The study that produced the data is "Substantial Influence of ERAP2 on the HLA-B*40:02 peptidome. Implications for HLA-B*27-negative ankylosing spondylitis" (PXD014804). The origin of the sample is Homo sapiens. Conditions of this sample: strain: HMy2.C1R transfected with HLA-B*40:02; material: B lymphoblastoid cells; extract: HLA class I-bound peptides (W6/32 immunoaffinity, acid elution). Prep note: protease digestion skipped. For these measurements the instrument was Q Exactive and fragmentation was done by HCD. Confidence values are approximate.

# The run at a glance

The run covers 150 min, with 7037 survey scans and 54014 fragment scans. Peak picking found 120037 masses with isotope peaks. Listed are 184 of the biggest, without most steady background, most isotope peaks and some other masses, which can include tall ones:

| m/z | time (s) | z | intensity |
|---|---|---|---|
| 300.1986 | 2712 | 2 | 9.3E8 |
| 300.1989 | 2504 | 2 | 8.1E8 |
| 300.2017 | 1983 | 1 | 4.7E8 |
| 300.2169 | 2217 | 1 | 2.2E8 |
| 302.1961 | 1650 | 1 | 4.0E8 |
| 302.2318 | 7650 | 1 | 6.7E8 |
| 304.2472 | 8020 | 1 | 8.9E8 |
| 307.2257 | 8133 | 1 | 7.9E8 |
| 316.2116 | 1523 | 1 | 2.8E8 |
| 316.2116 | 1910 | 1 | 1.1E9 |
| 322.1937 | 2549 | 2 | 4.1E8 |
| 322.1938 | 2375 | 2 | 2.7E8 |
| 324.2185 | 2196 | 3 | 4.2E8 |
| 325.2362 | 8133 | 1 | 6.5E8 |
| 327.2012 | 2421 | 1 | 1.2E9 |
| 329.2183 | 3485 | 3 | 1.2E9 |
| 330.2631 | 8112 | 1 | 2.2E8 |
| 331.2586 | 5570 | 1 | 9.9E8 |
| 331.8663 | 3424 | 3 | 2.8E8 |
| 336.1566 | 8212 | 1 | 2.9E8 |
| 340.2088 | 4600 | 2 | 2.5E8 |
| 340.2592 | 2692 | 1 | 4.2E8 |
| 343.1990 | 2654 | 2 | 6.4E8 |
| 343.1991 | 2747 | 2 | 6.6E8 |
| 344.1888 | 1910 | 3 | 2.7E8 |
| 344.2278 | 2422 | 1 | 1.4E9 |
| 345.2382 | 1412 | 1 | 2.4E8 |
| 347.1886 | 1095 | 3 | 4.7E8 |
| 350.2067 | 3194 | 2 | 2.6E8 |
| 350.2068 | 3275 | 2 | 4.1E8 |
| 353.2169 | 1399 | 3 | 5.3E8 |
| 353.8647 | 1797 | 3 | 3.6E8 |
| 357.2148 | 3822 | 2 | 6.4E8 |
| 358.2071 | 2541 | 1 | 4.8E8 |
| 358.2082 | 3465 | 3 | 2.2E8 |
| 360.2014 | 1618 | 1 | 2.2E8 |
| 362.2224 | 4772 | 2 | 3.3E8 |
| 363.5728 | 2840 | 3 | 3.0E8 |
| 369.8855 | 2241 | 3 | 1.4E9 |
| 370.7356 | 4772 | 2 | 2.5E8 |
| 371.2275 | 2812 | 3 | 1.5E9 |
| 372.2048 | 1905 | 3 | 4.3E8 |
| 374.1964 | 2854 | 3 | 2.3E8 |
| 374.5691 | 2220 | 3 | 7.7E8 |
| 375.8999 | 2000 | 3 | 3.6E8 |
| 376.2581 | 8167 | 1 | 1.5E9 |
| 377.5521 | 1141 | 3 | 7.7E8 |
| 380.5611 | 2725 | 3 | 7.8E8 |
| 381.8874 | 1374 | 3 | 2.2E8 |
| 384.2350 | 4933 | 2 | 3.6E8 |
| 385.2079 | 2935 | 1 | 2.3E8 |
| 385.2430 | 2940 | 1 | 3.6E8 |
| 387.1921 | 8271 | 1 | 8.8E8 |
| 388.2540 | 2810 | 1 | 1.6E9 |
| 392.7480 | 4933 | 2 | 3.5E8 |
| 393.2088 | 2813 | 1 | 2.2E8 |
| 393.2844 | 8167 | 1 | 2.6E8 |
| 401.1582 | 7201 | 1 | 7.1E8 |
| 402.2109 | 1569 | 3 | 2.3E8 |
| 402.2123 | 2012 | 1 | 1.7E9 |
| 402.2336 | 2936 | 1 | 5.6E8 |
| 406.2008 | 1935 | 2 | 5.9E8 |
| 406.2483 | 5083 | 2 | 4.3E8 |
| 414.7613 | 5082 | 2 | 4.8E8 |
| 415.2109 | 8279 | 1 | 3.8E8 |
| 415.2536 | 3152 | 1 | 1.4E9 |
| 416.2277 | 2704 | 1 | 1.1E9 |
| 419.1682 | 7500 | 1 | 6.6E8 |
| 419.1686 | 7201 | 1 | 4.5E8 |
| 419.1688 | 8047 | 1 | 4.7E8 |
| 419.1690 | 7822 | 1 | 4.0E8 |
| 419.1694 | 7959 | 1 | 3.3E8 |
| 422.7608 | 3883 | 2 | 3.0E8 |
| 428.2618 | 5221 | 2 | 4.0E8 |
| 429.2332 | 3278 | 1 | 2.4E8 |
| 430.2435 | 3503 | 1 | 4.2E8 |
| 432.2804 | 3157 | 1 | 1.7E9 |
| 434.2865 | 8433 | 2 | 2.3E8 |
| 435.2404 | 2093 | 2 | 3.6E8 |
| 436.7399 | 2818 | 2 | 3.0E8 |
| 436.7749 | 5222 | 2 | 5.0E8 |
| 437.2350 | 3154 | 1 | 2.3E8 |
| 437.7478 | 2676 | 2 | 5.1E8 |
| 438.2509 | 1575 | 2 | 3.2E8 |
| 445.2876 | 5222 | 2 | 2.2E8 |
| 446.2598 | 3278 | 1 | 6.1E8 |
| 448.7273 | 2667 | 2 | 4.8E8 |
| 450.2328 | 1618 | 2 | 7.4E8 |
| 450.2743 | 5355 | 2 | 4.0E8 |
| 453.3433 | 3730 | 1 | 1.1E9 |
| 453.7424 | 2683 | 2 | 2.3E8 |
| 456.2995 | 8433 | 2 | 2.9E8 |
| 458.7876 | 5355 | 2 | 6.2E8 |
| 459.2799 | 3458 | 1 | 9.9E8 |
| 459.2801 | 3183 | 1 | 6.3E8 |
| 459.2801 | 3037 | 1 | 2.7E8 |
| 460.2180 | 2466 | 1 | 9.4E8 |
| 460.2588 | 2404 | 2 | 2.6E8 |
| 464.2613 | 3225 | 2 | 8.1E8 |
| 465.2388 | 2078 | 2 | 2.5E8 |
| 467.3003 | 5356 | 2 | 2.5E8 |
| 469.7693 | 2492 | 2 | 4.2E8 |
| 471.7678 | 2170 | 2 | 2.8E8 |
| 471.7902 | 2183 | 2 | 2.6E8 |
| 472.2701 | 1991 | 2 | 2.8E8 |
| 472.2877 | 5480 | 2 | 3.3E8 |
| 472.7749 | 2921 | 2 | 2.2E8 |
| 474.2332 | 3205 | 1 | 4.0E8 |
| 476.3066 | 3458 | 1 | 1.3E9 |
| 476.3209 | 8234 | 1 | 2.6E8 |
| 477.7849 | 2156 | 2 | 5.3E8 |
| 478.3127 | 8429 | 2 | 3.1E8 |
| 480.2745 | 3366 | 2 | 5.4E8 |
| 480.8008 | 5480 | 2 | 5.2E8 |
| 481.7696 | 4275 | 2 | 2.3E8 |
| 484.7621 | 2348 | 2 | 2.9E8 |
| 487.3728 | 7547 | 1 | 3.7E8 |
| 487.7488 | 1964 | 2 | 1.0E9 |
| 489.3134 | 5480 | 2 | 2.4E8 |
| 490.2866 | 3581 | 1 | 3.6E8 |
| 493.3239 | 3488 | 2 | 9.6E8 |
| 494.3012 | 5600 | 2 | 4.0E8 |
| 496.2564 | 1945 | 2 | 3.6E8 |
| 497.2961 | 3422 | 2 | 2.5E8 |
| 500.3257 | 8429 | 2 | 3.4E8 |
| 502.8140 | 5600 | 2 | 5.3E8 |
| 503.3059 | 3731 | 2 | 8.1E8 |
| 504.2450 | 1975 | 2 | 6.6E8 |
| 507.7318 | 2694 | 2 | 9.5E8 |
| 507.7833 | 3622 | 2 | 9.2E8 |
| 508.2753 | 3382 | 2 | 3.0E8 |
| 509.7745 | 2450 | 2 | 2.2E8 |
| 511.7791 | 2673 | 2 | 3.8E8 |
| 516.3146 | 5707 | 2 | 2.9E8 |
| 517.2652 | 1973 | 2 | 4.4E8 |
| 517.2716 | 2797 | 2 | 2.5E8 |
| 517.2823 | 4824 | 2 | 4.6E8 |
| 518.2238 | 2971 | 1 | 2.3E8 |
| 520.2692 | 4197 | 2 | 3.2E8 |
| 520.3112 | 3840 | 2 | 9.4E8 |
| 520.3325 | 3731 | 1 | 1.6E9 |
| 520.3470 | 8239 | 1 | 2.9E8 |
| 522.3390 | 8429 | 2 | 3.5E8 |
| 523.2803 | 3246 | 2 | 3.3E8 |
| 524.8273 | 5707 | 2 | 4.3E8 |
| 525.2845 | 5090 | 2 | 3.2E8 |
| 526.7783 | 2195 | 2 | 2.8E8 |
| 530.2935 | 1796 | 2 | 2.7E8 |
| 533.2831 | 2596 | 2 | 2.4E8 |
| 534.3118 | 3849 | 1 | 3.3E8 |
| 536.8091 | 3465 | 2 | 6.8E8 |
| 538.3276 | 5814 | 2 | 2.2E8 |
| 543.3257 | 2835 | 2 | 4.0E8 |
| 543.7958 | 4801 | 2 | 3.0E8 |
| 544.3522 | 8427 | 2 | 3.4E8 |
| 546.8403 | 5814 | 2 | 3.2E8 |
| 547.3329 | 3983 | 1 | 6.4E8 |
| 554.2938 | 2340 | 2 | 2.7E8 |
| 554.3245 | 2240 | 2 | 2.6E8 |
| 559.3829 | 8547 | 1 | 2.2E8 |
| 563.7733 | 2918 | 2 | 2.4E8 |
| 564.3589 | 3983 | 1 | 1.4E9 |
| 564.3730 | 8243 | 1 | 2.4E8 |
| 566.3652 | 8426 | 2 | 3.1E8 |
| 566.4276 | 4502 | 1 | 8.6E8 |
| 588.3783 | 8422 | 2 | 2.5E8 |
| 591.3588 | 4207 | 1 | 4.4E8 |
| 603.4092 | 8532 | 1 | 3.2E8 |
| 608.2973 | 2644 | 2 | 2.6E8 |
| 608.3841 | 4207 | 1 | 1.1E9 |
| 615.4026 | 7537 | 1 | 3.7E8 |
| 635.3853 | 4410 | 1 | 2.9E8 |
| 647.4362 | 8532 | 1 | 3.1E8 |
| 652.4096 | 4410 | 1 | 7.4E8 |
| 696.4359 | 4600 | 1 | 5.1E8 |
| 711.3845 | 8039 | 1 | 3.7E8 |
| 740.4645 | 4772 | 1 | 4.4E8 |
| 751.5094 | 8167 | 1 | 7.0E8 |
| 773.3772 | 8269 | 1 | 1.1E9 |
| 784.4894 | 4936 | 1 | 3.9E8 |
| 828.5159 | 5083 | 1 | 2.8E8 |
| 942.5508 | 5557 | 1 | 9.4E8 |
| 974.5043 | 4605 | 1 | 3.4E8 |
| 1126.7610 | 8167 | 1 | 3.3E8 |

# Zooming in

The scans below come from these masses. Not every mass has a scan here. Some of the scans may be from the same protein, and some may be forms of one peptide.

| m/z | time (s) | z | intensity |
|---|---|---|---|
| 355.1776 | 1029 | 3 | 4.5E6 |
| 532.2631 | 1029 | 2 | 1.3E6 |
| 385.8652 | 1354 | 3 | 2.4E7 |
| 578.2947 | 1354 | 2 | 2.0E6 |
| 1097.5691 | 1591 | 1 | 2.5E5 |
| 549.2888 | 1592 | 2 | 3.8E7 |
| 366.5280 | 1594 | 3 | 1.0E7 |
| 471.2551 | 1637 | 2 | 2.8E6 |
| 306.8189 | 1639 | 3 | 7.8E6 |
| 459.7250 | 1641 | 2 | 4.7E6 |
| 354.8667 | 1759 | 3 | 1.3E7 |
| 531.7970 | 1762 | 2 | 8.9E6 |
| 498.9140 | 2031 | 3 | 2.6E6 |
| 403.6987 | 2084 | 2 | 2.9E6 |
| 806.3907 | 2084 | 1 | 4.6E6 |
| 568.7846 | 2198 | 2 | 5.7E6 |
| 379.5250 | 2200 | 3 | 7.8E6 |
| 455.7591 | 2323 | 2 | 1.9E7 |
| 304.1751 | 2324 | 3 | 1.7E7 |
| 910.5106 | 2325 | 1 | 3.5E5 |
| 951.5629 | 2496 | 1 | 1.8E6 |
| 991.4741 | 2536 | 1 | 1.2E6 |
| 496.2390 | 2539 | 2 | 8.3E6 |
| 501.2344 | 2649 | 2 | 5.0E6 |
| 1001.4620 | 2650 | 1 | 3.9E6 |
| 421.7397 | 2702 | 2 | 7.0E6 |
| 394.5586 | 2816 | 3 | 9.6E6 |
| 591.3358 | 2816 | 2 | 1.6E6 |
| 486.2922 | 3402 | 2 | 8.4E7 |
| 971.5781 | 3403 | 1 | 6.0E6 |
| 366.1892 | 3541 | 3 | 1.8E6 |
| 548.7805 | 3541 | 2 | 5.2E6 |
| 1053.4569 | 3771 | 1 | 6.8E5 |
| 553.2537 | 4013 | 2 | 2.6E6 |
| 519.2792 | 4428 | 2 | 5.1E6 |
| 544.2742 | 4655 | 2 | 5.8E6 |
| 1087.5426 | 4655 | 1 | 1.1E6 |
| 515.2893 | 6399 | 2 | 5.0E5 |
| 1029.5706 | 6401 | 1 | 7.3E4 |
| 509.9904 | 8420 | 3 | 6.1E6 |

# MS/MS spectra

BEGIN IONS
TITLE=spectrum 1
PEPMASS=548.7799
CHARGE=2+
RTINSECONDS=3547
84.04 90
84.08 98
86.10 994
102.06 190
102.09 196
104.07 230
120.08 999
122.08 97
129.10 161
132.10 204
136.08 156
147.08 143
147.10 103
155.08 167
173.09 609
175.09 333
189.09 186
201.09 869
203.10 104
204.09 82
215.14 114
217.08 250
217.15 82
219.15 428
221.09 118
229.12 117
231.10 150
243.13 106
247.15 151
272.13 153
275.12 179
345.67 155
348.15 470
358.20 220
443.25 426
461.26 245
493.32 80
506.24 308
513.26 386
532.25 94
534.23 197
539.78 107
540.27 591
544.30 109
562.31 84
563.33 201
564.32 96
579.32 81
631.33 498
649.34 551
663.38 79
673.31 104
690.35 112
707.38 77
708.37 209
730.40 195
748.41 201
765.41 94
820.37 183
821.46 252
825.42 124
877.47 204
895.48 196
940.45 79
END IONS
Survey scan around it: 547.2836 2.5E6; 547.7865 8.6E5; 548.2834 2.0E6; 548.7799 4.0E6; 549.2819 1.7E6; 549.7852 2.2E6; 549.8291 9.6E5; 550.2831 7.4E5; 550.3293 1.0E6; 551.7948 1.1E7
Rank 1: RDFDRFIGA
Assignment confidence: confident, 99%
From: Ribonuclease H2 subunit C (RNASEH2C, Q8TDP1)
Fragment assignments:
120.08  imm(F)
86.10  imm(L/I)
540.27  prec-NH3++
506.24  a4
563.33  y5
534.23  b4
820.37  b6-NH3
345.67  b5++
272.13  b2
147.08  y2
825.42  y7
673.31  b5-NH3
940.45  y8

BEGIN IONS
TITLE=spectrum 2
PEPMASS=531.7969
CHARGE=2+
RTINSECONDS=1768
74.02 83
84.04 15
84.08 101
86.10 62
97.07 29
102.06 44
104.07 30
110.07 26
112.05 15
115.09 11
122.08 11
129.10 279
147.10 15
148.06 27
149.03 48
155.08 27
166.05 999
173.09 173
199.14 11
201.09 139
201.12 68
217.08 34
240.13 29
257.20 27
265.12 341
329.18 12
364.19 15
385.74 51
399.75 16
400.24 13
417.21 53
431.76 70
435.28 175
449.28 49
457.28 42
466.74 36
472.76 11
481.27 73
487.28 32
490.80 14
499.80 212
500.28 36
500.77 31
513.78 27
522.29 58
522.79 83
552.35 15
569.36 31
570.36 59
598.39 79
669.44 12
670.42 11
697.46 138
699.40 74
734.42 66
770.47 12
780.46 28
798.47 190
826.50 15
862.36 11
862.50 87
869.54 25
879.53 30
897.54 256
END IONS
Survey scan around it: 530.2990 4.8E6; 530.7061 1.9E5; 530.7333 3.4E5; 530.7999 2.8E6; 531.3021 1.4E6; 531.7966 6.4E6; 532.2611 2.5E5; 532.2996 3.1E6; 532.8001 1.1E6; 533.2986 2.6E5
Rank 1: AEKKIEVVM(ox)
Assignment confidence: confident, 99%
From: Protein furry homolog-like (FRYL, O94915)
Fragment assignments:
166.05  y1
265.12  y2
897.54  b8
499.80  prec-CH4SO++
798.47  b7
173.09  a2
201.09  b2
84.08  imm(K-NH3)
862.50  y7
522.79  prec-H2O++
699.40  b6
431.76  y7++
201.12  y2-CH4SO
734.42  y6
86.10  imm(L/I)
570.36  b5
449.28  b8++
102.06  imm(E)
457.28  b4
487.28  y8-H2O++
879.53  b8-H2O
780.46  b7-H2O
257.20  int KK
869.54  a8
552.35  b5-H2O
84.04  imm(E-H2O)
364.19  y3
329.18  b3
770.47  a7
199.14  int VV
670.42  y6-CH4SO

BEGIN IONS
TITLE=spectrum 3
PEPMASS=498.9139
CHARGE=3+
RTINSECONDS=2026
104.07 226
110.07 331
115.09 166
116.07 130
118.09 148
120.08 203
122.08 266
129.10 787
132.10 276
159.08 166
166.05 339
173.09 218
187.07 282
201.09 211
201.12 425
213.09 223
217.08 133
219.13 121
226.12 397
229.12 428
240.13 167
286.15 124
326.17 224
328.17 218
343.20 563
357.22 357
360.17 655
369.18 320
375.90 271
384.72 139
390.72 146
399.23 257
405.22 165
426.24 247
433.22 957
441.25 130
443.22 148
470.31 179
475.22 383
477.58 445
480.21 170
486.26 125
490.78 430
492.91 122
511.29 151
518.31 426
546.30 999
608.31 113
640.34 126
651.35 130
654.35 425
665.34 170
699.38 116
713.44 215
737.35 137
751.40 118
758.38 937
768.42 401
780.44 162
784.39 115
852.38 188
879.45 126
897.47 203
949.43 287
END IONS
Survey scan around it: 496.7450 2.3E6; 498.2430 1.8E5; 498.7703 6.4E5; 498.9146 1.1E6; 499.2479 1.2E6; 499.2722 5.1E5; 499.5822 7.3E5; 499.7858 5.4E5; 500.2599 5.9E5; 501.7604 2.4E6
Rank 1: REFIPDEKKDAM(ox)
Assignment confidence: confident, 99%
From: Nuclear factor interleukin-3-regulated protein (NFIL3, Q16649)
Fragment assignments:
546.30  b4
433.22  b3
758.38  b6
360.17  y6-H2O++
477.58  prec-CH4SO+++
518.31  a4
475.22  y8++
166.05  y1
369.18  y6++
949.43  y8
326.17  int IPD
173.09  y2-CH4SO
120.08  imm(F)
852.38  y7
480.21  y4
665.34  b11++
405.22  a3
443.22  y8-CH4SO++
737.35  y6
286.15  b2
492.91  prec-H2O+++
608.31  y5

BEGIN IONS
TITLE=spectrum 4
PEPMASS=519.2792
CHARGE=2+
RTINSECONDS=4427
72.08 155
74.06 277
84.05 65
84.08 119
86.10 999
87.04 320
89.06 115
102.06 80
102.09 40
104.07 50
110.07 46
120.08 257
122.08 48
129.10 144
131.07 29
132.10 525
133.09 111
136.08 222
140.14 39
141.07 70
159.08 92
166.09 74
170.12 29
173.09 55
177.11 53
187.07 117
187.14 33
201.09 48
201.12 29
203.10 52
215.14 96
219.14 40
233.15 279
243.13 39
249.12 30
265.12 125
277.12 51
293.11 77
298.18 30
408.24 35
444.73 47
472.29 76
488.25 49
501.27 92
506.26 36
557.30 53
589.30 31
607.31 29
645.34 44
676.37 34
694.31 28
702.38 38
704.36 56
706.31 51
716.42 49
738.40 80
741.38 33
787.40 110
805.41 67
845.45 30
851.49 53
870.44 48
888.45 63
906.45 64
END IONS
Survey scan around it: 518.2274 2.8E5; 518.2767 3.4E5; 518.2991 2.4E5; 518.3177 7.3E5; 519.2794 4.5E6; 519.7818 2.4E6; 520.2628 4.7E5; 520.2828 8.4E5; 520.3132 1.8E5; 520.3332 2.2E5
Rank 1: ADIKEFTTL
Assignment confidence: confident, 99%
From: SKA complex subunit 1 (SKA1, Q96BD8)
Fragment assignments:
86.10  imm(L/I)
132.10  y1
233.15  y2
74.06  imm(T)
120.08  imm(F)
84.08  imm(K-NH3)
187.07  b2
787.40  b7-H2O
215.14  y2-H2O
159.08  a2
738.40  y6
102.06  imm(E)
805.41  b7
84.05  imm(E-H2O)
906.45  b8
888.45  b8-H2O
704.36  b6
851.49  y7
557.30  b5
203.10  int TT
277.12  int EF
444.73  b8-H2O++
506.26  int KEFT
676.37  a6
249.12  int FT

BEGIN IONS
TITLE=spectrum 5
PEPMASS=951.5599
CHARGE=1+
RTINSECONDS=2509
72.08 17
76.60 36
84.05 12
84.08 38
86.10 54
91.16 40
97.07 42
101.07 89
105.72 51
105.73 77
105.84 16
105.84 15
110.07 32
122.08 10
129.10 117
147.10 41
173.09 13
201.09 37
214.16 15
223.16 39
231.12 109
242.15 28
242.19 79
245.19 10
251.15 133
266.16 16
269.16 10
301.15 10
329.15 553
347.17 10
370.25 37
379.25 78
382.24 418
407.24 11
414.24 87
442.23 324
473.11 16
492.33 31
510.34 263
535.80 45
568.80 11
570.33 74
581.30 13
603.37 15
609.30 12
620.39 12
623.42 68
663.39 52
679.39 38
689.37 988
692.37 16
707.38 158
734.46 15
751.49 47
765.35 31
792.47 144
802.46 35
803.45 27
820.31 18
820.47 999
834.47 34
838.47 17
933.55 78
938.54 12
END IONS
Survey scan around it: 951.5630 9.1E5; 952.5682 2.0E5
Rank 1: AEQIKHIL
Assignment confidence: confident, 99%
From: Translationally-controlled tumor protein (TPT1, P13693) (or a close relative)
Fragment assignments:
820.47  b7
689.37  b6-H2O
329.15  b3
382.24  y3
442.23  b4
510.34  y4
707.38  b6
792.47  a7
251.15  int HI
101.07  imm(Q)
414.24  a4
242.19  int IK
379.25  int IKH
933.55  prec-H2O
570.33  b5
623.42  y5
86.10  imm(L/I)
751.49  y6
223.16  int HI-CO
84.08  imm(K-NH3)
679.39  a6
201.09  b2
370.25  int QIK
802.46  b7-H2O
110.07  imm(H)
492.33  y4-H2O
242.15  int QI
266.16  int KH
214.16  int QI-CO
173.09  a2
84.05  imm(E-H2O)
245.19  y2

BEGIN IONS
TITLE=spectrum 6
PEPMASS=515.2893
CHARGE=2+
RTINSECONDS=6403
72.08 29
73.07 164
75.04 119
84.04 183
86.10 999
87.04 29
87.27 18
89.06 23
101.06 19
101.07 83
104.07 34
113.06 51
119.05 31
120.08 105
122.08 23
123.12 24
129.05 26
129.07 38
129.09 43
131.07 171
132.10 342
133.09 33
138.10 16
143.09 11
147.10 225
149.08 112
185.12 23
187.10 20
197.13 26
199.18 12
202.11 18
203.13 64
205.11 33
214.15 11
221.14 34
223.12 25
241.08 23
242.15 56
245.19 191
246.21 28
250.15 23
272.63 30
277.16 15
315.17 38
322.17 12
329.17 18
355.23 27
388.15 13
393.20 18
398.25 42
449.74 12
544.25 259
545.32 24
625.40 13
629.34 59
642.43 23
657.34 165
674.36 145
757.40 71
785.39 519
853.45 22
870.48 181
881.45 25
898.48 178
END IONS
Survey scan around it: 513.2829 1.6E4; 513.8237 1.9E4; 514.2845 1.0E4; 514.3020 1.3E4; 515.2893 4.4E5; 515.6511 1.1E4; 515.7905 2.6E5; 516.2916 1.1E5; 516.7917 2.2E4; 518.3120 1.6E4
Rank 1: (pyro)-QEFRIQLL
Assignment confidence: confident, 99%
From: Eukaryotic translation initiation factor 3 subunit L (EIF3L, Q9Y262)
Fragment assignments:
86.10  imm(L/I)
785.39  b6
132.10  y1
544.25  b4
245.19  y2
84.04  a1
870.48  a7
898.48  b7
657.34  b5
120.08  imm(F)
101.07  imm(Q)
757.40  a6
629.34  a5
242.15  int IQ
398.25  int RIQ
272.63  b4++
355.23  y3-H2O
881.45  b7-NH3
642.43  y5
241.08  b2
329.17  b5++
393.20  b6++
388.15  b3
625.40  y5-NH3
449.74  b7++
214.15  int IQ-CO

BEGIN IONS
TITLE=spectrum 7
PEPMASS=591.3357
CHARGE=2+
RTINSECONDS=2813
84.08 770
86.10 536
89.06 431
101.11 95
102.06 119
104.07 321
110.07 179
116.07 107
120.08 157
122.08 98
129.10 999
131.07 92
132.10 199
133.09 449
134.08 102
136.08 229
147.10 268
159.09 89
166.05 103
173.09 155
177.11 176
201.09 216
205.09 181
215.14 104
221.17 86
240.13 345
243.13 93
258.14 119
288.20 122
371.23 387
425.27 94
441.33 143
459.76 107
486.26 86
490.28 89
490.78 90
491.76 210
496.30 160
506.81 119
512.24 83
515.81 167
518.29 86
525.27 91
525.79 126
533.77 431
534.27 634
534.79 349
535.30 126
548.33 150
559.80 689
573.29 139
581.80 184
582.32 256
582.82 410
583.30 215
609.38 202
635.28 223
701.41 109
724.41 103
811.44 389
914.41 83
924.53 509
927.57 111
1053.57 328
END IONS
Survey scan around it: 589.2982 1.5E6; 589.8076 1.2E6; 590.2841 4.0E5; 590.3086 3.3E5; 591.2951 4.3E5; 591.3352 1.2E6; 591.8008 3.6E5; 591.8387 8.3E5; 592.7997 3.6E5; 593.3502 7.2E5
Rank 1: KELSDIAHRI
Assignment confidence: confident, 99%
From: Fructose-bisphosphate aldolase A (ALDOA, P04075)
Fragment assignments:
84.08  imm(K-NH3)
86.10  imm(L/I)
924.53  y8
582.82  prec-NH3++
811.44  y7
371.23  b3
240.13  b2-H2O
1053.57  y9
582.32  prec-H2O++
609.38  y5
132.10  y1
110.07  imm(H)
496.30  y4
573.29  b5
525.79  b9++
288.20  y2
102.06  imm(E)
258.14  b2
724.41  y6
101.11  a1
425.27  y3
518.29  y9-H2O++

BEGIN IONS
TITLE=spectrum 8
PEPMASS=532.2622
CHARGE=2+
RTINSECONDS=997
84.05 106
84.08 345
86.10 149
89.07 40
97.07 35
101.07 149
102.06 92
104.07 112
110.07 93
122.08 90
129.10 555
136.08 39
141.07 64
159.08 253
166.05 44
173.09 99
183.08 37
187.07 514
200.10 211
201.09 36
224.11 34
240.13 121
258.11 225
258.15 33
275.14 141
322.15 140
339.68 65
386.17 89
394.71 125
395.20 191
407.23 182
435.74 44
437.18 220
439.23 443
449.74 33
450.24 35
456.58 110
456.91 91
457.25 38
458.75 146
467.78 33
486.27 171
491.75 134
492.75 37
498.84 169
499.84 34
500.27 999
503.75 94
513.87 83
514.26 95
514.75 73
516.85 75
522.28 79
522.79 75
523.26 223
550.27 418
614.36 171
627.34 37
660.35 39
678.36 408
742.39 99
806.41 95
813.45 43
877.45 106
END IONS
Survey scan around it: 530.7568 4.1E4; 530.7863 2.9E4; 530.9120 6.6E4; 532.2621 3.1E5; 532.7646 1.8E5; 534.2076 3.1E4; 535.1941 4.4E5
Rank 1: GEAQKIDRM(ox)
Assignment confidence: confident, 99%
From: Cytohesin-1 (CYTH1, Q15438) (or a close relative)
Fragment assignments:
500.27  prec-CH4SO++
187.07  b2
439.23  y7++
550.27  y4
678.36  y5
84.08  imm(K-NH3)
159.08  a2
258.11  b3
523.26  prec-H2O++
437.18  y3
200.10  int AQ
395.20  y6-NH3++
407.23  y7-CH4SO++
486.27  a5
614.36  y5-CH4SO
86.10  imm(L/I)
101.07  imm(Q)
322.15  y2
394.71  y6-H2O++
877.45  y7
84.05  imm(E-H2O)
173.09  int EA-CO
806.41  y6
514.26  b5
503.75  y8++
102.06  imm(E)
386.17  b4
339.68  y5++
166.05  y1
813.45  y7-CH4SO
660.35  y5-H2O
183.08  int EA-H2O
627.34  b6
201.09  int EA
450.24  b8++ isotope
258.15  y2-CH4SO
449.74  b8++

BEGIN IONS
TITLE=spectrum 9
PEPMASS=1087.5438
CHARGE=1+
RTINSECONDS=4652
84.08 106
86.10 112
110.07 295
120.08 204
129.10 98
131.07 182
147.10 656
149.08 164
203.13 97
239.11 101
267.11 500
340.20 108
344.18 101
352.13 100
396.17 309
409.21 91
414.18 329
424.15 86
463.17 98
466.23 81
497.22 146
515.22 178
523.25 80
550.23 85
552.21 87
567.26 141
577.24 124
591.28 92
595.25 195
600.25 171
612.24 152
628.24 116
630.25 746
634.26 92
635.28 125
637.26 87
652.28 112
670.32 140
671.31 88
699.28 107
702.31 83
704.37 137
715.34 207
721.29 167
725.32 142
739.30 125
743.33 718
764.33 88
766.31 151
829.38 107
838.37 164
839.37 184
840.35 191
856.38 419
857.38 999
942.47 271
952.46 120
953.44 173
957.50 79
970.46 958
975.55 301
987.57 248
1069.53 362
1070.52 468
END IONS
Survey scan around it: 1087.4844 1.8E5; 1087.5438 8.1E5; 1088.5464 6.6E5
Rank 1: HEFTDLNLV
Assignment confidence: confident, 99%
From: Cytohesin-1 (CYTH1, Q15438) (or a close relative)
Fragment assignments:
857.38  b7
970.46  b8
630.25  b5
743.33  b6
267.11  b2
1070.52  prec-NH3
1069.53  prec-H2O
414.18  b3
110.07  imm(H)
942.47  a8
715.34  a6
120.08  imm(F)
840.35  b7-NH3
839.37  b7-H2O
515.22  b4
953.44  b8-NH3
612.24  b5-H2O
497.22  b4-H2O
725.32  b6-H2O
952.46  b8-H2O
86.10  imm(L/I)
829.38  a7
239.11  a2

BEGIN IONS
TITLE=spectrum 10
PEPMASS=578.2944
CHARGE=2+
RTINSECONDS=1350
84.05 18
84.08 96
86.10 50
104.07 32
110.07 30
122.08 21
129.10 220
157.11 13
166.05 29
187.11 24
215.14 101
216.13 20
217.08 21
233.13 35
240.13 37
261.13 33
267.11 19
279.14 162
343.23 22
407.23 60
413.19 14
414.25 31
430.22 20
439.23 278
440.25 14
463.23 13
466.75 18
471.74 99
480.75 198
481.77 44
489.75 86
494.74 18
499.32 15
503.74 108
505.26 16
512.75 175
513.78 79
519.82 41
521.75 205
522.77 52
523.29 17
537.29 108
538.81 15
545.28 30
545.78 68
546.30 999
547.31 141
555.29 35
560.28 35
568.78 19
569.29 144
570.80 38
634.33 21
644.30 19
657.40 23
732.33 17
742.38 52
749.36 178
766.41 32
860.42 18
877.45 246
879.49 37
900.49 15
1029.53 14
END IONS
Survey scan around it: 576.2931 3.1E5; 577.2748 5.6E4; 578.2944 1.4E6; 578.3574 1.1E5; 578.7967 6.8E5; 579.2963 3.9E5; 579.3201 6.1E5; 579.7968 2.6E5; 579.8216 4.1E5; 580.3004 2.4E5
Rank 1: REKYGDKM(ox)L
Assignment confidence: confident, 99%
From: Eukaryotic translation initiation factor 3 subunit L (EIF3L, Q9Y262)
Fragment assignments:
546.30  prec-CH4SO++
439.23  b7++
877.45  b7
749.36  b6
512.75  b8++
279.14  y2
569.29  prec-H2O++
503.74  b8-H2O++
215.14  y2-CH4SO
84.08  imm(K-NH3)
407.23  y3
86.10  imm(L/I)
560.28  b4-NH3
261.13  y2-H2O
414.25  b3
343.23  y3-CH4SO
634.33  b5
430.22  b7-H2O++
84.05  imm(E-H2O)
860.42  b7-NH3
732.33  b6-NH3

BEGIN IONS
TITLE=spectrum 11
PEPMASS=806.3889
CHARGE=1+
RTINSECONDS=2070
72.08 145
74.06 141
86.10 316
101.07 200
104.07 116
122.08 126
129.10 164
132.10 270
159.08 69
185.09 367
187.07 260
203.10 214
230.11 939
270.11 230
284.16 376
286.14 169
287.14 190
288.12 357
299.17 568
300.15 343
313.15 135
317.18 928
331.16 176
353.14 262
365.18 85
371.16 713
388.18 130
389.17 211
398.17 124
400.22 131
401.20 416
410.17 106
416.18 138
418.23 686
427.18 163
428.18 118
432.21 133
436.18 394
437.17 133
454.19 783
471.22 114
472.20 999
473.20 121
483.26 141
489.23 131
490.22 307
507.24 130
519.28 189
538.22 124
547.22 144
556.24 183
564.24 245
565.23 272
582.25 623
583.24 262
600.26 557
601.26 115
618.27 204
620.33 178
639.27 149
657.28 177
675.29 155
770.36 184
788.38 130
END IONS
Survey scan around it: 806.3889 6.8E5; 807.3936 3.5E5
Rank 1: GETTTQGL
Assignment confidence: confident, 99%
From: Fructose-bisphosphate aldolase A (ALDOA, P04075) (or a close relative)
Fragment assignments:
472.20  b5-H2O
230.11  int TQ
317.18  y3
371.16  b4-H2O
418.23  y4
299.17  y3-H2O
600.26  b6-H2O
401.20  y4-NH3
185.09  int TT-H2O
288.12  b3
86.10  imm(L/I)
490.22  b5
132.10  y1
187.07  b2
203.10  int TT
389.17  b4
618.27  b6
101.07  imm(Q)
287.14  int TQG
519.28  y5
620.33  y6
657.28  b7-H2O
331.16  int TTQ
675.29  b7
74.06  imm(T)
313.15  int TTQ-H2O
432.21  int TTTQ
400.22  y4-H2O
388.18  int TTQG
788.38  prec-H2O
601.26  b6-NH3
159.08  a2

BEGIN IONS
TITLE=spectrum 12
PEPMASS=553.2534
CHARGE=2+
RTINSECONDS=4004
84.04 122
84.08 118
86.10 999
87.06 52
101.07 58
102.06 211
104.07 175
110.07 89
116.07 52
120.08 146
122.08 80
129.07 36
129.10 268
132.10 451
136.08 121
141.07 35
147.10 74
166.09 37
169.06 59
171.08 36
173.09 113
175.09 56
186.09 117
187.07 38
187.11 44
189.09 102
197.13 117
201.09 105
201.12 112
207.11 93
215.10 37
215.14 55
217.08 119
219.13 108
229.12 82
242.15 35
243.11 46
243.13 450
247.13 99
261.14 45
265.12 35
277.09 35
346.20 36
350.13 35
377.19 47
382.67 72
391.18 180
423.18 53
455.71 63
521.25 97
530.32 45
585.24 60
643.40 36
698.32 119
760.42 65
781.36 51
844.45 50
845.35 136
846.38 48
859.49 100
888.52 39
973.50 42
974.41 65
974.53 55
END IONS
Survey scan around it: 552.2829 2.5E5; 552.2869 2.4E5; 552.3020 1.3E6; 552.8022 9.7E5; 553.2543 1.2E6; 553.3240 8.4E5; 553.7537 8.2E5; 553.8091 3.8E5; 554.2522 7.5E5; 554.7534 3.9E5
Rank 1: GQFHDLM(ox)EL
Assignment confidence: confident, 99%
From: Serine/threonine-protein phosphatase 2A catalytic subunit alpha isoform (PPP2CA, P67775) (or a close relative)
Fragment assignments:
86.10  imm(L/I)
132.10  y1
243.13  y2-H2O
102.06  imm(E)
120.08  imm(F)
84.04  imm(E-H2O)
698.32  b6
186.09  b2
201.12  int DL-CO
521.25  prec-CH4SO++
110.07  imm(H)
229.12  int DL
974.41  b8
585.24  b5
169.06  b2-NH3
101.07  imm(Q)
423.18  b7++
781.36  b7-CH4SO
261.14  y2
277.09  int M(ox)E

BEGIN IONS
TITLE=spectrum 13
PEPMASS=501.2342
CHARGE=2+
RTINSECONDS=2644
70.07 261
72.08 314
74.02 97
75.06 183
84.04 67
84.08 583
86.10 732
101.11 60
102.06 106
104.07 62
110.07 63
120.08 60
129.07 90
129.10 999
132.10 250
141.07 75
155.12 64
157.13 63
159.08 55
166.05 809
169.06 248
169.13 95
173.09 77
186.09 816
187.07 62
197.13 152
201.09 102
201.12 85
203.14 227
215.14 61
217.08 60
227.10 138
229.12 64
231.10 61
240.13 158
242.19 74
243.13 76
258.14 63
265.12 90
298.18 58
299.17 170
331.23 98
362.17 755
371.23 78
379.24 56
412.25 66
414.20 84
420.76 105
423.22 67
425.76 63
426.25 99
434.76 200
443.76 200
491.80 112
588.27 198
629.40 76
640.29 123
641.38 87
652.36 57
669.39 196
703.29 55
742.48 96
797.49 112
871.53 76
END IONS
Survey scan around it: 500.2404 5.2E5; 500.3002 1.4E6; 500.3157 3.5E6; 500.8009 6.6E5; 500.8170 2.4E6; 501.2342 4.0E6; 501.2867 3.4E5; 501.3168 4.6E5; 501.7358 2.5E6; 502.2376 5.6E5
Rank 1: GQIDPEPVM(ox)
Assignment confidence: confident, 99%
From: Double-strand-break repair protein rad21 homolog (RAD21, O60216)
Fragment assignments:
186.09  b2
166.05  y1
362.17  y3
86.10  imm(L/I)
72.08  imm(V)
70.07  imm(P)
169.06  b2-NH3
588.27  y5
299.17  b3
197.13  int PV
227.10  int PE
640.29  b6
102.06  imm(E)
169.13  int PV-CO
265.12  y2
201.12  y2-CH4SO
414.20  b4
84.04  imm(E-H2O)
423.22  int PEPV
229.12  int ID
298.18  y3-CH4SO
703.29  y6
Another precursor seems to contribute: KEIGQLKAI [z=2] - y1 132.10, y2 203.14, b2 258.14, y3 331.23, b3 371.23, y6 629.40, b6 669.39, y7 742.48, b7 797.49

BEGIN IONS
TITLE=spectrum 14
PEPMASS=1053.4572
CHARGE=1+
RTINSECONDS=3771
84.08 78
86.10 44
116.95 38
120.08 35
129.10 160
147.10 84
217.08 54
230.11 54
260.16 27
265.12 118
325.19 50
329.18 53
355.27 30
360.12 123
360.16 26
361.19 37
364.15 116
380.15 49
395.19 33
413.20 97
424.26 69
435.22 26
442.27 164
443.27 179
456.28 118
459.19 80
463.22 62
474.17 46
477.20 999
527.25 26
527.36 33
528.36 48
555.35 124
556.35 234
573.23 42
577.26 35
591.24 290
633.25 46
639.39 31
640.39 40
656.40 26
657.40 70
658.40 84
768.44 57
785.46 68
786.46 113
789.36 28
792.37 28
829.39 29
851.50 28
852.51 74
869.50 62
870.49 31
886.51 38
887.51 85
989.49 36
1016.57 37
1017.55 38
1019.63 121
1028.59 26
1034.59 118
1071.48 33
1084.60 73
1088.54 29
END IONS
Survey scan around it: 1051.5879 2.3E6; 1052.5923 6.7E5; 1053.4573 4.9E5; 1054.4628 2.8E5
Rank 1: SEFVNPDM(ox)V
Assignment confidence: confident, 99%
From: SCY1-like protein 2 (SCYL2, Q6P3W7)
Fragment assignments:
477.20  y4
591.24  y5
360.12  int PDM(ox)
265.12  y2
364.15  b3
413.20  y4-CH4SO
459.19  y4-H2O
463.22  b4
217.08  b2
380.15  y3
474.17  int NPDM(ox)
573.23  y5-H2O
577.26  b5
120.08  imm(F)
435.22  a4
527.25  y5-CH4SO

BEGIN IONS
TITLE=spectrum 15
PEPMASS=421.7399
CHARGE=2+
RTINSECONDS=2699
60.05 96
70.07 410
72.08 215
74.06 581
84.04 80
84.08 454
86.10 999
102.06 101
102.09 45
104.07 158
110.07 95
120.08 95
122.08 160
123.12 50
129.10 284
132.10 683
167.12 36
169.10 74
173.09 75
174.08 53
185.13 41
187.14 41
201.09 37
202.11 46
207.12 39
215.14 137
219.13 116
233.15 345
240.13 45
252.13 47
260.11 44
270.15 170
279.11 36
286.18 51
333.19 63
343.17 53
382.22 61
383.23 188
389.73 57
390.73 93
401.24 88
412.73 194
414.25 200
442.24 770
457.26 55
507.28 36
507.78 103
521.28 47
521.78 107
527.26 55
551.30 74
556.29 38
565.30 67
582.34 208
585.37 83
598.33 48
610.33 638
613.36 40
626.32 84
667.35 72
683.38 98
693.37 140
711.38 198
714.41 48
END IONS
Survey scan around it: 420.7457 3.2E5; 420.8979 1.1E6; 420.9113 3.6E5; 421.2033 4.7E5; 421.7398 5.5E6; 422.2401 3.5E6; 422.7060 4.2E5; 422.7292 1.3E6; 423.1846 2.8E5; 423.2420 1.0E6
Rank 1: RDAVPATL
Assignment confidence: confident, 98%
From: Ribonuclease H2 subunit C (RNASEH2C, Q8TDP1)
Fragment assignments:
86.10  imm(L/I)
442.24  b4
132.10  y1
610.33  b6
74.06  imm(T)
70.07  imm(P)
233.15  y2
72.08  imm(V)
582.34  a6
414.25  a4
711.38  b7
412.73  prec-H2O++
383.23  y4-H2O
270.15  b5++
693.37  b7-H2O
215.14  y2-H2O
683.38  a7
401.24  y4
173.09  int AT
169.10  int PA
343.17  b3
286.18  y3-H2O
521.28  b5-H2O

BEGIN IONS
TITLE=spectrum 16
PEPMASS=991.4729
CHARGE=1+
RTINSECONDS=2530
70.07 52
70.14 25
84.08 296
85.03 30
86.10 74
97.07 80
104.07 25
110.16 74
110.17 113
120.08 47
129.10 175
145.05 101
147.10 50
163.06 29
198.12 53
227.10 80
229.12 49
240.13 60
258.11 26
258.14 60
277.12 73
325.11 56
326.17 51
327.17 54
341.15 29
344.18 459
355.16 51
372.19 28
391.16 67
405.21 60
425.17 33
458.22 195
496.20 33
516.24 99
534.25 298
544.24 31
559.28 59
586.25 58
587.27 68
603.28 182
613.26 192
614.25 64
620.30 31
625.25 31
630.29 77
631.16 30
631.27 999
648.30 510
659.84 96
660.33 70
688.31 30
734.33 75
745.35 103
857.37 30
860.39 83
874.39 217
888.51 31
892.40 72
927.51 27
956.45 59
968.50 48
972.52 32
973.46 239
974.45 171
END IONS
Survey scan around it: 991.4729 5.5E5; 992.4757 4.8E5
Rank 1: KEFENPEV
Assignment confidence: confident, 99%
From: Double-strand-break repair protein rad21 homolog (RAD21, O60216)
Fragment assignments:
631.27  b5-NH3
648.30  b5
344.18  y3
534.25  b4
84.08  imm(K-NH3)
973.46  prec-H2O
874.39  b7
458.22  y4
974.45  prec-NH3
745.35  b6
516.24  b4-H2O
227.10  int PE
630.29  b5-H2O
734.33  y6
277.12  int EF
587.27  y5
391.16  int FEN
405.21  b3
258.14  b2
70.07  imm(P)
326.17  y3-H2O
229.12  y2-H2O
120.08  imm(F)
620.30  a5
857.37  b7-NH3
341.15  int ENP

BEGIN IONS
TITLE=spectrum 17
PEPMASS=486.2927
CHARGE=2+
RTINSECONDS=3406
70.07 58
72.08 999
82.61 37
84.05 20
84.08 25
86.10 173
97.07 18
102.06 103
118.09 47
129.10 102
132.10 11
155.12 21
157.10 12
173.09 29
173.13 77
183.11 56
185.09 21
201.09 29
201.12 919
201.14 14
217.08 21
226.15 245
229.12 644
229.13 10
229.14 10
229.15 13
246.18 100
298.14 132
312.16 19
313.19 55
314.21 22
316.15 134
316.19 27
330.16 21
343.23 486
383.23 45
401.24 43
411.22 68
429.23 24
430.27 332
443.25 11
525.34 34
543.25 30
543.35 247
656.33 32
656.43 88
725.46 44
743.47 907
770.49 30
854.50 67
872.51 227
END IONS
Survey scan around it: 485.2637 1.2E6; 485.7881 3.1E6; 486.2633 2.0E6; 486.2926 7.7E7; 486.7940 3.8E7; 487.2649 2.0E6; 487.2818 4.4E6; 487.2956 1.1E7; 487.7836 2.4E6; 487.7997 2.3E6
Rank 1: VESIISPKV
Assignment confidence: confident, 99%
From: Double-strand-break repair protein rad21 homolog (RAD21, O60216)
Fragment assignments:
72.08  imm(V)
201.12  a2
743.47  y7
229.12  b2
343.23  y3
430.27  y4
543.35  y5
226.15  int PK
872.51  y8
86.10  imm(L/I)
316.15  b3
298.14  b3-H2O
102.06  imm(E)
246.18  y2
656.43  y6
411.22  b4-H2O
854.50  b8
70.07  imm(P)
313.19  int SPK
118.09  y1
725.46  y7-H2O
401.24  a4
525.34  y5-H2O
84.08  imm(K-NH3)
429.23  b4
314.21  int SII
217.08  int ES
185.09  int SP
330.16  int ESI
84.05  imm(E-H2O)
312.16  int ESI-H2O
229.15  y2-NH3
157.10  int SP-CO
443.25  int ESII

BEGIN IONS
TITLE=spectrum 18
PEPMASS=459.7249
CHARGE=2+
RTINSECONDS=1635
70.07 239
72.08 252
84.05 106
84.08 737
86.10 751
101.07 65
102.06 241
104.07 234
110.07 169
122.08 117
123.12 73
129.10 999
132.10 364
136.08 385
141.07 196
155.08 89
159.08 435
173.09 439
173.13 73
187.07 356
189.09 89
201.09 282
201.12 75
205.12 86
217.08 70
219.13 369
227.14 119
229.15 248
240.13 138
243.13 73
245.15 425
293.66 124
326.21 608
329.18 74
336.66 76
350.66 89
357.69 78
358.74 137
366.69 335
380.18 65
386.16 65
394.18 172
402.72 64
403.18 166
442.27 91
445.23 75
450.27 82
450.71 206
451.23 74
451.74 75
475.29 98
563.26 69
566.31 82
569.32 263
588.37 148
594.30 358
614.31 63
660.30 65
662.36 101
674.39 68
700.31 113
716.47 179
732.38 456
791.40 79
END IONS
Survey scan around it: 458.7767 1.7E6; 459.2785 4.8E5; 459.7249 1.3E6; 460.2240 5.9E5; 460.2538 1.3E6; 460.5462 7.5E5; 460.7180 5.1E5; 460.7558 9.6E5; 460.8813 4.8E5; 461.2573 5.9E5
Rank 1: GEYGRHSL
Assignment confidence: fairly confident, 95%
From: Eukaryotic translation initiation factor 3 subunit L (EIF3L, Q9Y262)
Fragment assignments:
86.10  imm(L/I)
732.38  y6
159.08  a2
136.08  imm(Y)
219.13  y2
132.10  y1
187.07  b2
366.69  y6++
569.32  y5
102.06  imm(E)
394.18  b7++
110.07  imm(H)
700.31  b6
84.05  imm(E-H2O)
350.66  b6++
357.69  y6-H2O++
201.12  y2-H2O
563.26  b5

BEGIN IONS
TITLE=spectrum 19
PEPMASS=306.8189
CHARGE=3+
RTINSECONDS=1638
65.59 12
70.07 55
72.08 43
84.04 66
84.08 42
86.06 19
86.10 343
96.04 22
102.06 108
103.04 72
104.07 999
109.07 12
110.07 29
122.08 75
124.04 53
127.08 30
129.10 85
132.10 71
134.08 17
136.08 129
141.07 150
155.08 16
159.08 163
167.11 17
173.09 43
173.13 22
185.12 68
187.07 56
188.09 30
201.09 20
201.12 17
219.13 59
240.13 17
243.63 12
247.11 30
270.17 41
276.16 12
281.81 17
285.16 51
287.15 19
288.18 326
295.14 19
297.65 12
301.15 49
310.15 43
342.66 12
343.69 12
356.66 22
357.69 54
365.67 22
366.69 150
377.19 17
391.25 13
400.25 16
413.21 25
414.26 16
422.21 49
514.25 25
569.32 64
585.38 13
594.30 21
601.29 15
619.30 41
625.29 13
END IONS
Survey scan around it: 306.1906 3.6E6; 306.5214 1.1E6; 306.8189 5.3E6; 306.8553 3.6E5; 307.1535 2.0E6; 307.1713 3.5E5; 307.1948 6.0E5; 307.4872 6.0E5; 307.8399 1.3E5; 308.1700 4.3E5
Same neutral mass as scan 18, at another charge and at about the same time. The peaks in common include that scan's b2, y1, y2, y5 and y6++.
Rank 1: GEYGRHSL
Assignment confidence: confident, 99%
From: Eukaryotic translation initiation factor 3 subunit L (EIF3L, Q9Y262)
Fragment assignments:
86.10  imm(L/I)
159.08  a2
366.69  y6++
136.08  imm(Y)
102.06  imm(E)
132.10  y1
84.04  imm(E-H2O)
569.32  y5
219.13  y2
187.07  b2
357.69  y6-H2O++
285.16  y5++
422.21  y7-H2O++
301.15  prec-NH3+++
110.07  imm(H)
514.25  int YGRH
201.12  y2-H2O
377.19  int YGR

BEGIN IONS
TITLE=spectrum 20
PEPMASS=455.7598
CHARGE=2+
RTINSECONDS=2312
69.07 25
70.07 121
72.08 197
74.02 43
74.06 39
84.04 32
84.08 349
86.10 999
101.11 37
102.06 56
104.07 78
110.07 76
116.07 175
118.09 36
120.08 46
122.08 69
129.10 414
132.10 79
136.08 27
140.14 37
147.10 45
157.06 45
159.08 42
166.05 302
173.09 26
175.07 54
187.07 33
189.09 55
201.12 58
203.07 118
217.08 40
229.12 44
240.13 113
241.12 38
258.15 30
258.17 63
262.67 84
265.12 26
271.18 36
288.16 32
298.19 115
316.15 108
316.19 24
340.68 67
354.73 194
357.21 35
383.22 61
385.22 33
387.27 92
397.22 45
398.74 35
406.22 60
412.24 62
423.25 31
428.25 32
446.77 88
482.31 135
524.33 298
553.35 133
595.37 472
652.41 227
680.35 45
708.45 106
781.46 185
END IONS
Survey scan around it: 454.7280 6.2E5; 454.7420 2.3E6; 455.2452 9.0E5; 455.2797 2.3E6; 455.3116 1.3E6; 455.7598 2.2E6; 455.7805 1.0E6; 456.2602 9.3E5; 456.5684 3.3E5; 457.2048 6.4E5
Rank 1: SDIAHRIV
Assignment confidence: confident, 99%
From: Fructose-bisphosphate aldolase A (ALDOA, P04075)
Fragment assignments:
86.10  imm(L/I)
595.37  y5
524.33  y4
72.08  imm(V)
354.73  y6++
203.07  b2
298.19  y5++
316.15  b3
708.45  y6
387.27  y3
262.67  y4++
110.07  imm(H)
340.68  b6++
412.24  y7++
201.12  int DI-CO
175.07  a2
680.35  b6
397.22  b7++
229.12  int DI
118.09  y1
288.16  a3
Another precursor seems to contribute: KEVAPPRL [z=2] - y1 132.10, b2 258.15, b3 357.21, b4 428.25, y4 482.31, y5 553.35, y6 652.41, y7 781.46

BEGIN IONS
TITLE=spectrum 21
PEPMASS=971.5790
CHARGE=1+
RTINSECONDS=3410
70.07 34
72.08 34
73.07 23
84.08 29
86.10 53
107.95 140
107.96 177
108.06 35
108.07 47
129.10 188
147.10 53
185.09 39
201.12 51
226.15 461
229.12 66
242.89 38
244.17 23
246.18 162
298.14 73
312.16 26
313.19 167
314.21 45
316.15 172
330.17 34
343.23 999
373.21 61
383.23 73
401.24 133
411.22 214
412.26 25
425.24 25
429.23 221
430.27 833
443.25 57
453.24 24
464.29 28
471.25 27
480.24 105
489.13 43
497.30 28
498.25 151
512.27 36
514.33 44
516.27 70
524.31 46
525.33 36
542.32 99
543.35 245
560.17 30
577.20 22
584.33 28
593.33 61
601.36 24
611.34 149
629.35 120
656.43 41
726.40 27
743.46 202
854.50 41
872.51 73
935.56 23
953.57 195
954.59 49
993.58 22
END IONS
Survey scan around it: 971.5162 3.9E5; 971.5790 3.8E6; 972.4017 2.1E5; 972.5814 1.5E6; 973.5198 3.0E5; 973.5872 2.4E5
Same neutral mass as scan 17, in a different charge state and at about the same time. Recurring here: scan 17's b8, y2, y3, y4, y5, y6, y7 and y8.
Rank 1: VESIISPKV
Assignment confidence: confident, 99%
From: Double-strand-break repair protein rad21 homolog (RAD21, O60216)
Fragment assignments:
343.23  y3
430.27  y4
226.15  int PK
543.35  y5
429.23  b4
411.22  b4-H2O
743.46  y7
953.57  prec-H2O
316.15  b3
313.19  int SPK
246.18  y2
611.34  b6-H2O
401.24  a4
629.35  b6
542.32  b5
872.51  y8
229.12  b2
443.25  int ESII
86.10  imm(L/I)
201.12  a2
524.31  b5-H2O
314.21  int SII
514.33  a5
656.43  y6
854.50  b8
185.09  int SP
525.33  y5-H2O
70.07  imm(P)
330.17  int ESI
72.08  imm(V)
84.08  imm(K-NH3)
726.40  b7
312.16  int ESI-H2O
412.26  y4-H2O
601.36  a6

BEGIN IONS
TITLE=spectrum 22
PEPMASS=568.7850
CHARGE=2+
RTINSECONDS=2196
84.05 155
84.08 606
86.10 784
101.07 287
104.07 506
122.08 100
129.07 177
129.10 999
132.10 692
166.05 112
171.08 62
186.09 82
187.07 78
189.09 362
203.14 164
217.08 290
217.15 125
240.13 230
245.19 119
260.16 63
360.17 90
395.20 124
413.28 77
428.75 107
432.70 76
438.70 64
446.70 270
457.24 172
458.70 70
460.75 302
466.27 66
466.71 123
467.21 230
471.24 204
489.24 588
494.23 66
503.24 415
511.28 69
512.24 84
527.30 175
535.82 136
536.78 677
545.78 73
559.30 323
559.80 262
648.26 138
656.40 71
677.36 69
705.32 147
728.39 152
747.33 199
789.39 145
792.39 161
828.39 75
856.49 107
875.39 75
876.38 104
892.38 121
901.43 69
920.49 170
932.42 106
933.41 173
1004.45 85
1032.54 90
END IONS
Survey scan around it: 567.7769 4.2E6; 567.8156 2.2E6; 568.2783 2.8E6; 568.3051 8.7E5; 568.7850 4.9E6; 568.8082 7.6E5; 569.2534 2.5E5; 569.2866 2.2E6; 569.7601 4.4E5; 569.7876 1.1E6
Rank 1: SEKDRM(ox)ELL
Assignment confidence: confident, 99%
From: Arginine/serine-rich protein 1 (RSRP1, Q9BUV0)
Fragment assignments:
86.10  imm(L/I)
132.10  y1
536.78  prec-CH4SO++
84.08  imm(K-NH3)
503.24  b8++
189.09  a2
460.75  y7++
217.08  b2
446.70  b7++
920.49  y7
792.39  y6
84.05  imm(E-H2O)
892.38  b7
245.19  y2
856.49  y7-CH4SO
428.75  y7-CH4SO++
828.39  b7-CH4SO
677.36  y5

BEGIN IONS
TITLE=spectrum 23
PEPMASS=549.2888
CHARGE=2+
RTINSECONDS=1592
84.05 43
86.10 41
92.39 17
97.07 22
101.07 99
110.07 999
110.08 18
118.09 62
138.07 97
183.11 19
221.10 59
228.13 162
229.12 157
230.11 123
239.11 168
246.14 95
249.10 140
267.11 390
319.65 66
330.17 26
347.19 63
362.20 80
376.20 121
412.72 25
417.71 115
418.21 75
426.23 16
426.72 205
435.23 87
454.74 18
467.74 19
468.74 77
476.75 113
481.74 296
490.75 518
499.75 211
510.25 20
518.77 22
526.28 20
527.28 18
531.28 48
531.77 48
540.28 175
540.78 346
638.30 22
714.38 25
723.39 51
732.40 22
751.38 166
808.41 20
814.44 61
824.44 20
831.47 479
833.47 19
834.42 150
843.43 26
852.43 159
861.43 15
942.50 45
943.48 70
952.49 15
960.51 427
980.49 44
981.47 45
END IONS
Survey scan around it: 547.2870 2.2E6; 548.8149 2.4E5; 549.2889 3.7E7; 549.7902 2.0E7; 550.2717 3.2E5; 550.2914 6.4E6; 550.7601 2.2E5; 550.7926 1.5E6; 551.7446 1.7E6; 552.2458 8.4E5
Rank 1: HESRQITQV
Assignment confidence: confident, 99%
From: Serine/threonine-protein phosphatase 2A catalytic subunit alpha isoform (PPP2CA, P67775) (or a close relative)
Fragment assignments:
110.07  imm(H)
490.75  b8++
831.47  y7
960.51  y8
267.11  b2
540.78  prec-NH3++
481.74  b8-H2O++
426.72  b7++
540.28  prec-H2O++
239.11  a2
751.38  b6
228.13  y2-H2O
852.43  b7
229.12  y2-NH3
834.42  b7-H2O
249.10  b2-H2O
230.11  int TQ
376.20  b6++
417.71  b7-H2O++
101.07  imm(Q)
246.14  y2
418.21  b7-NH3++
943.48  y8-NH3
319.65  b5++
347.19  y3
118.09  y1
814.44  y7-NH3
723.39  a6
942.50  y8-H2O
980.49  b8
84.05  imm(E-H2O)
86.10  imm(L/I)
330.17  y3-NH3
638.30  b5
824.44  a7
952.49  a8

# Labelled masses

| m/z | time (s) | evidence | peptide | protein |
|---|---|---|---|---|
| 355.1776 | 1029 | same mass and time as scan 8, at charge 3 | GEAQKIDRM(ox) | CYTH1 (or a close relative) |
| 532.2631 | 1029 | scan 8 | GEAQKIDRM(ox) | CYTH1 (or a close relative) |
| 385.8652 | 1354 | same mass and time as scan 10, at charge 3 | REKYGDKM(ox)L | EIF3L |
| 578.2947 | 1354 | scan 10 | REKYGDKM(ox)L | EIF3L |
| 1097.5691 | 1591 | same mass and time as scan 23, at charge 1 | HESRQITQV | PPP2CA (or a close relative) |
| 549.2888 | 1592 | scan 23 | HESRQITQV | PPP2CA (or a close relative) |
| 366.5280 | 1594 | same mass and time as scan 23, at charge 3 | HESRQITQV | PPP2CA (or a close relative) |
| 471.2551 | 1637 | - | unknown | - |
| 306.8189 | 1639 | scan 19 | GEYGRHSL | EIF3L |
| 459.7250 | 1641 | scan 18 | GEYGRHSL | EIF3L |
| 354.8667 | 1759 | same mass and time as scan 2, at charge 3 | AEKKIEVVM(ox) | FRYL |
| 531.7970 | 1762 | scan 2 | AEKKIEVVM(ox) | FRYL |
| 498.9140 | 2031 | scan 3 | REFIPDEKKDAM(ox) | NFIL3 |
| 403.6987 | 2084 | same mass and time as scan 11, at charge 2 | GETTTQGL | ALDOA (or a close relative) |
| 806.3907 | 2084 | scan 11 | GETTTQGL | ALDOA (or a close relative) |
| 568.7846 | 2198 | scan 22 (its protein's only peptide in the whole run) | SEKDRM(ox)ELL | RSRP1 (rests on one peptide) |
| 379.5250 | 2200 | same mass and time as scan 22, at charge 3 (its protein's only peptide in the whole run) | SEKDRM(ox)ELL | RSRP1 (rests on one peptide) |
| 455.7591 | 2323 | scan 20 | SDIAHRIV | ALDOA |
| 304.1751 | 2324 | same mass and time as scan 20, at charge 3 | SDIAHRIV | ALDOA |
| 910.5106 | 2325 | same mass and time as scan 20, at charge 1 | SDIAHRIV | ALDOA |
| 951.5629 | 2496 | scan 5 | AEQIKHIL | TPT1 (or a close relative) |
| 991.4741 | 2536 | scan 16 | KEFENPEV | RAD21 |
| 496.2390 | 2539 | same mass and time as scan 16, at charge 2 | KEFENPEV | RAD21 |
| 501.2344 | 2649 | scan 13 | GQIDPEPVM(ox) | RAD21 |
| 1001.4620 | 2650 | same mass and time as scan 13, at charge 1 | GQIDPEPVM(ox) | RAD21 |
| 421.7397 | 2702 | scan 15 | RDAVPATL | RNASEH2C |
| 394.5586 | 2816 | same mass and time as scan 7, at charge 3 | KELSDIAHRI | ALDOA |
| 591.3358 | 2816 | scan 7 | KELSDIAHRI | ALDOA |
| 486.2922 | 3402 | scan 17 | VESIISPKV | RAD21 |
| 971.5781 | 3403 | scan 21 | VESIISPKV | RAD21 |
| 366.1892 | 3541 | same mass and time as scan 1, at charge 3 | RDFDRFIGA | RNASEH2C |
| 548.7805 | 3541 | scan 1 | RDFDRFIGA | RNASEH2C |
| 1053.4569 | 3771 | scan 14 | SEFVNPDM(ox)V | SCYL2 |
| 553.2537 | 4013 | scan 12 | GQFHDLM(ox)EL | PPP2CA (or a close relative) |
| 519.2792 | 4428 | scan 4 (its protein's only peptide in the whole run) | ADIKEFTTL | SKA1 (rests on one peptide) |
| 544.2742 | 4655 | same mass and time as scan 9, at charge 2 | HEFTDLNLV | CYTH1 (or a close relative) |
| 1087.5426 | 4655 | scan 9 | HEFTDLNLV | CYTH1 (or a close relative) |
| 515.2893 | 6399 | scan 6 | (pyro)-QEFRIQLL | EIF3L |
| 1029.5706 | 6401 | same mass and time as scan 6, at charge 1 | (pyro)-QEFRIQLL | EIF3L |
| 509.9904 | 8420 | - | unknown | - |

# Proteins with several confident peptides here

- Scans 1 and 15: 2 peptides of Ribonuclease H2 subunit C (RNASEH2C, Q8TDP1). These scans cover residues 22-29 and 114-122 of its 164 residues.
- Scans 6, 10, 18 and 19: 3 peptides of Eukaryotic translation initiation factor 3 subunit L (EIF3L, Q9Y262). These scans cover residues 258-265, 391-399 and 484-491 of its 564 residues.
- Scans 7, 11 and 20: 3 peptides of Fructose-bisphosphate aldolase A (ALDOA, P04075). These scans cover residues 14-24 and 121-128 of its 364 residues. 1 of the peptides could also come from a close relative.
- Scans 8 and 9: 2 peptides of Cytohesin-1 (CYTH1, Q15438). These scans cover residues 134-142 and 156-164 of its 398 residues. Each could also come from a close relative.
- Scans 12 and 23: 2 peptides of Serine/threonine-protein phosphatase 2A catalytic subunit alpha isoform (PPP2CA, P67775). These scans cover residues 60-68 and 118-126 of its 309 residues. Each could also come from a close relative.
- Scans 13, 16, 17 and 21: 3 peptides of Double-strand-break repair protein rad21 homolog (RAD21, O60216). These scans cover residues 41-49, 418-425 and 481-489 of its 631 residues.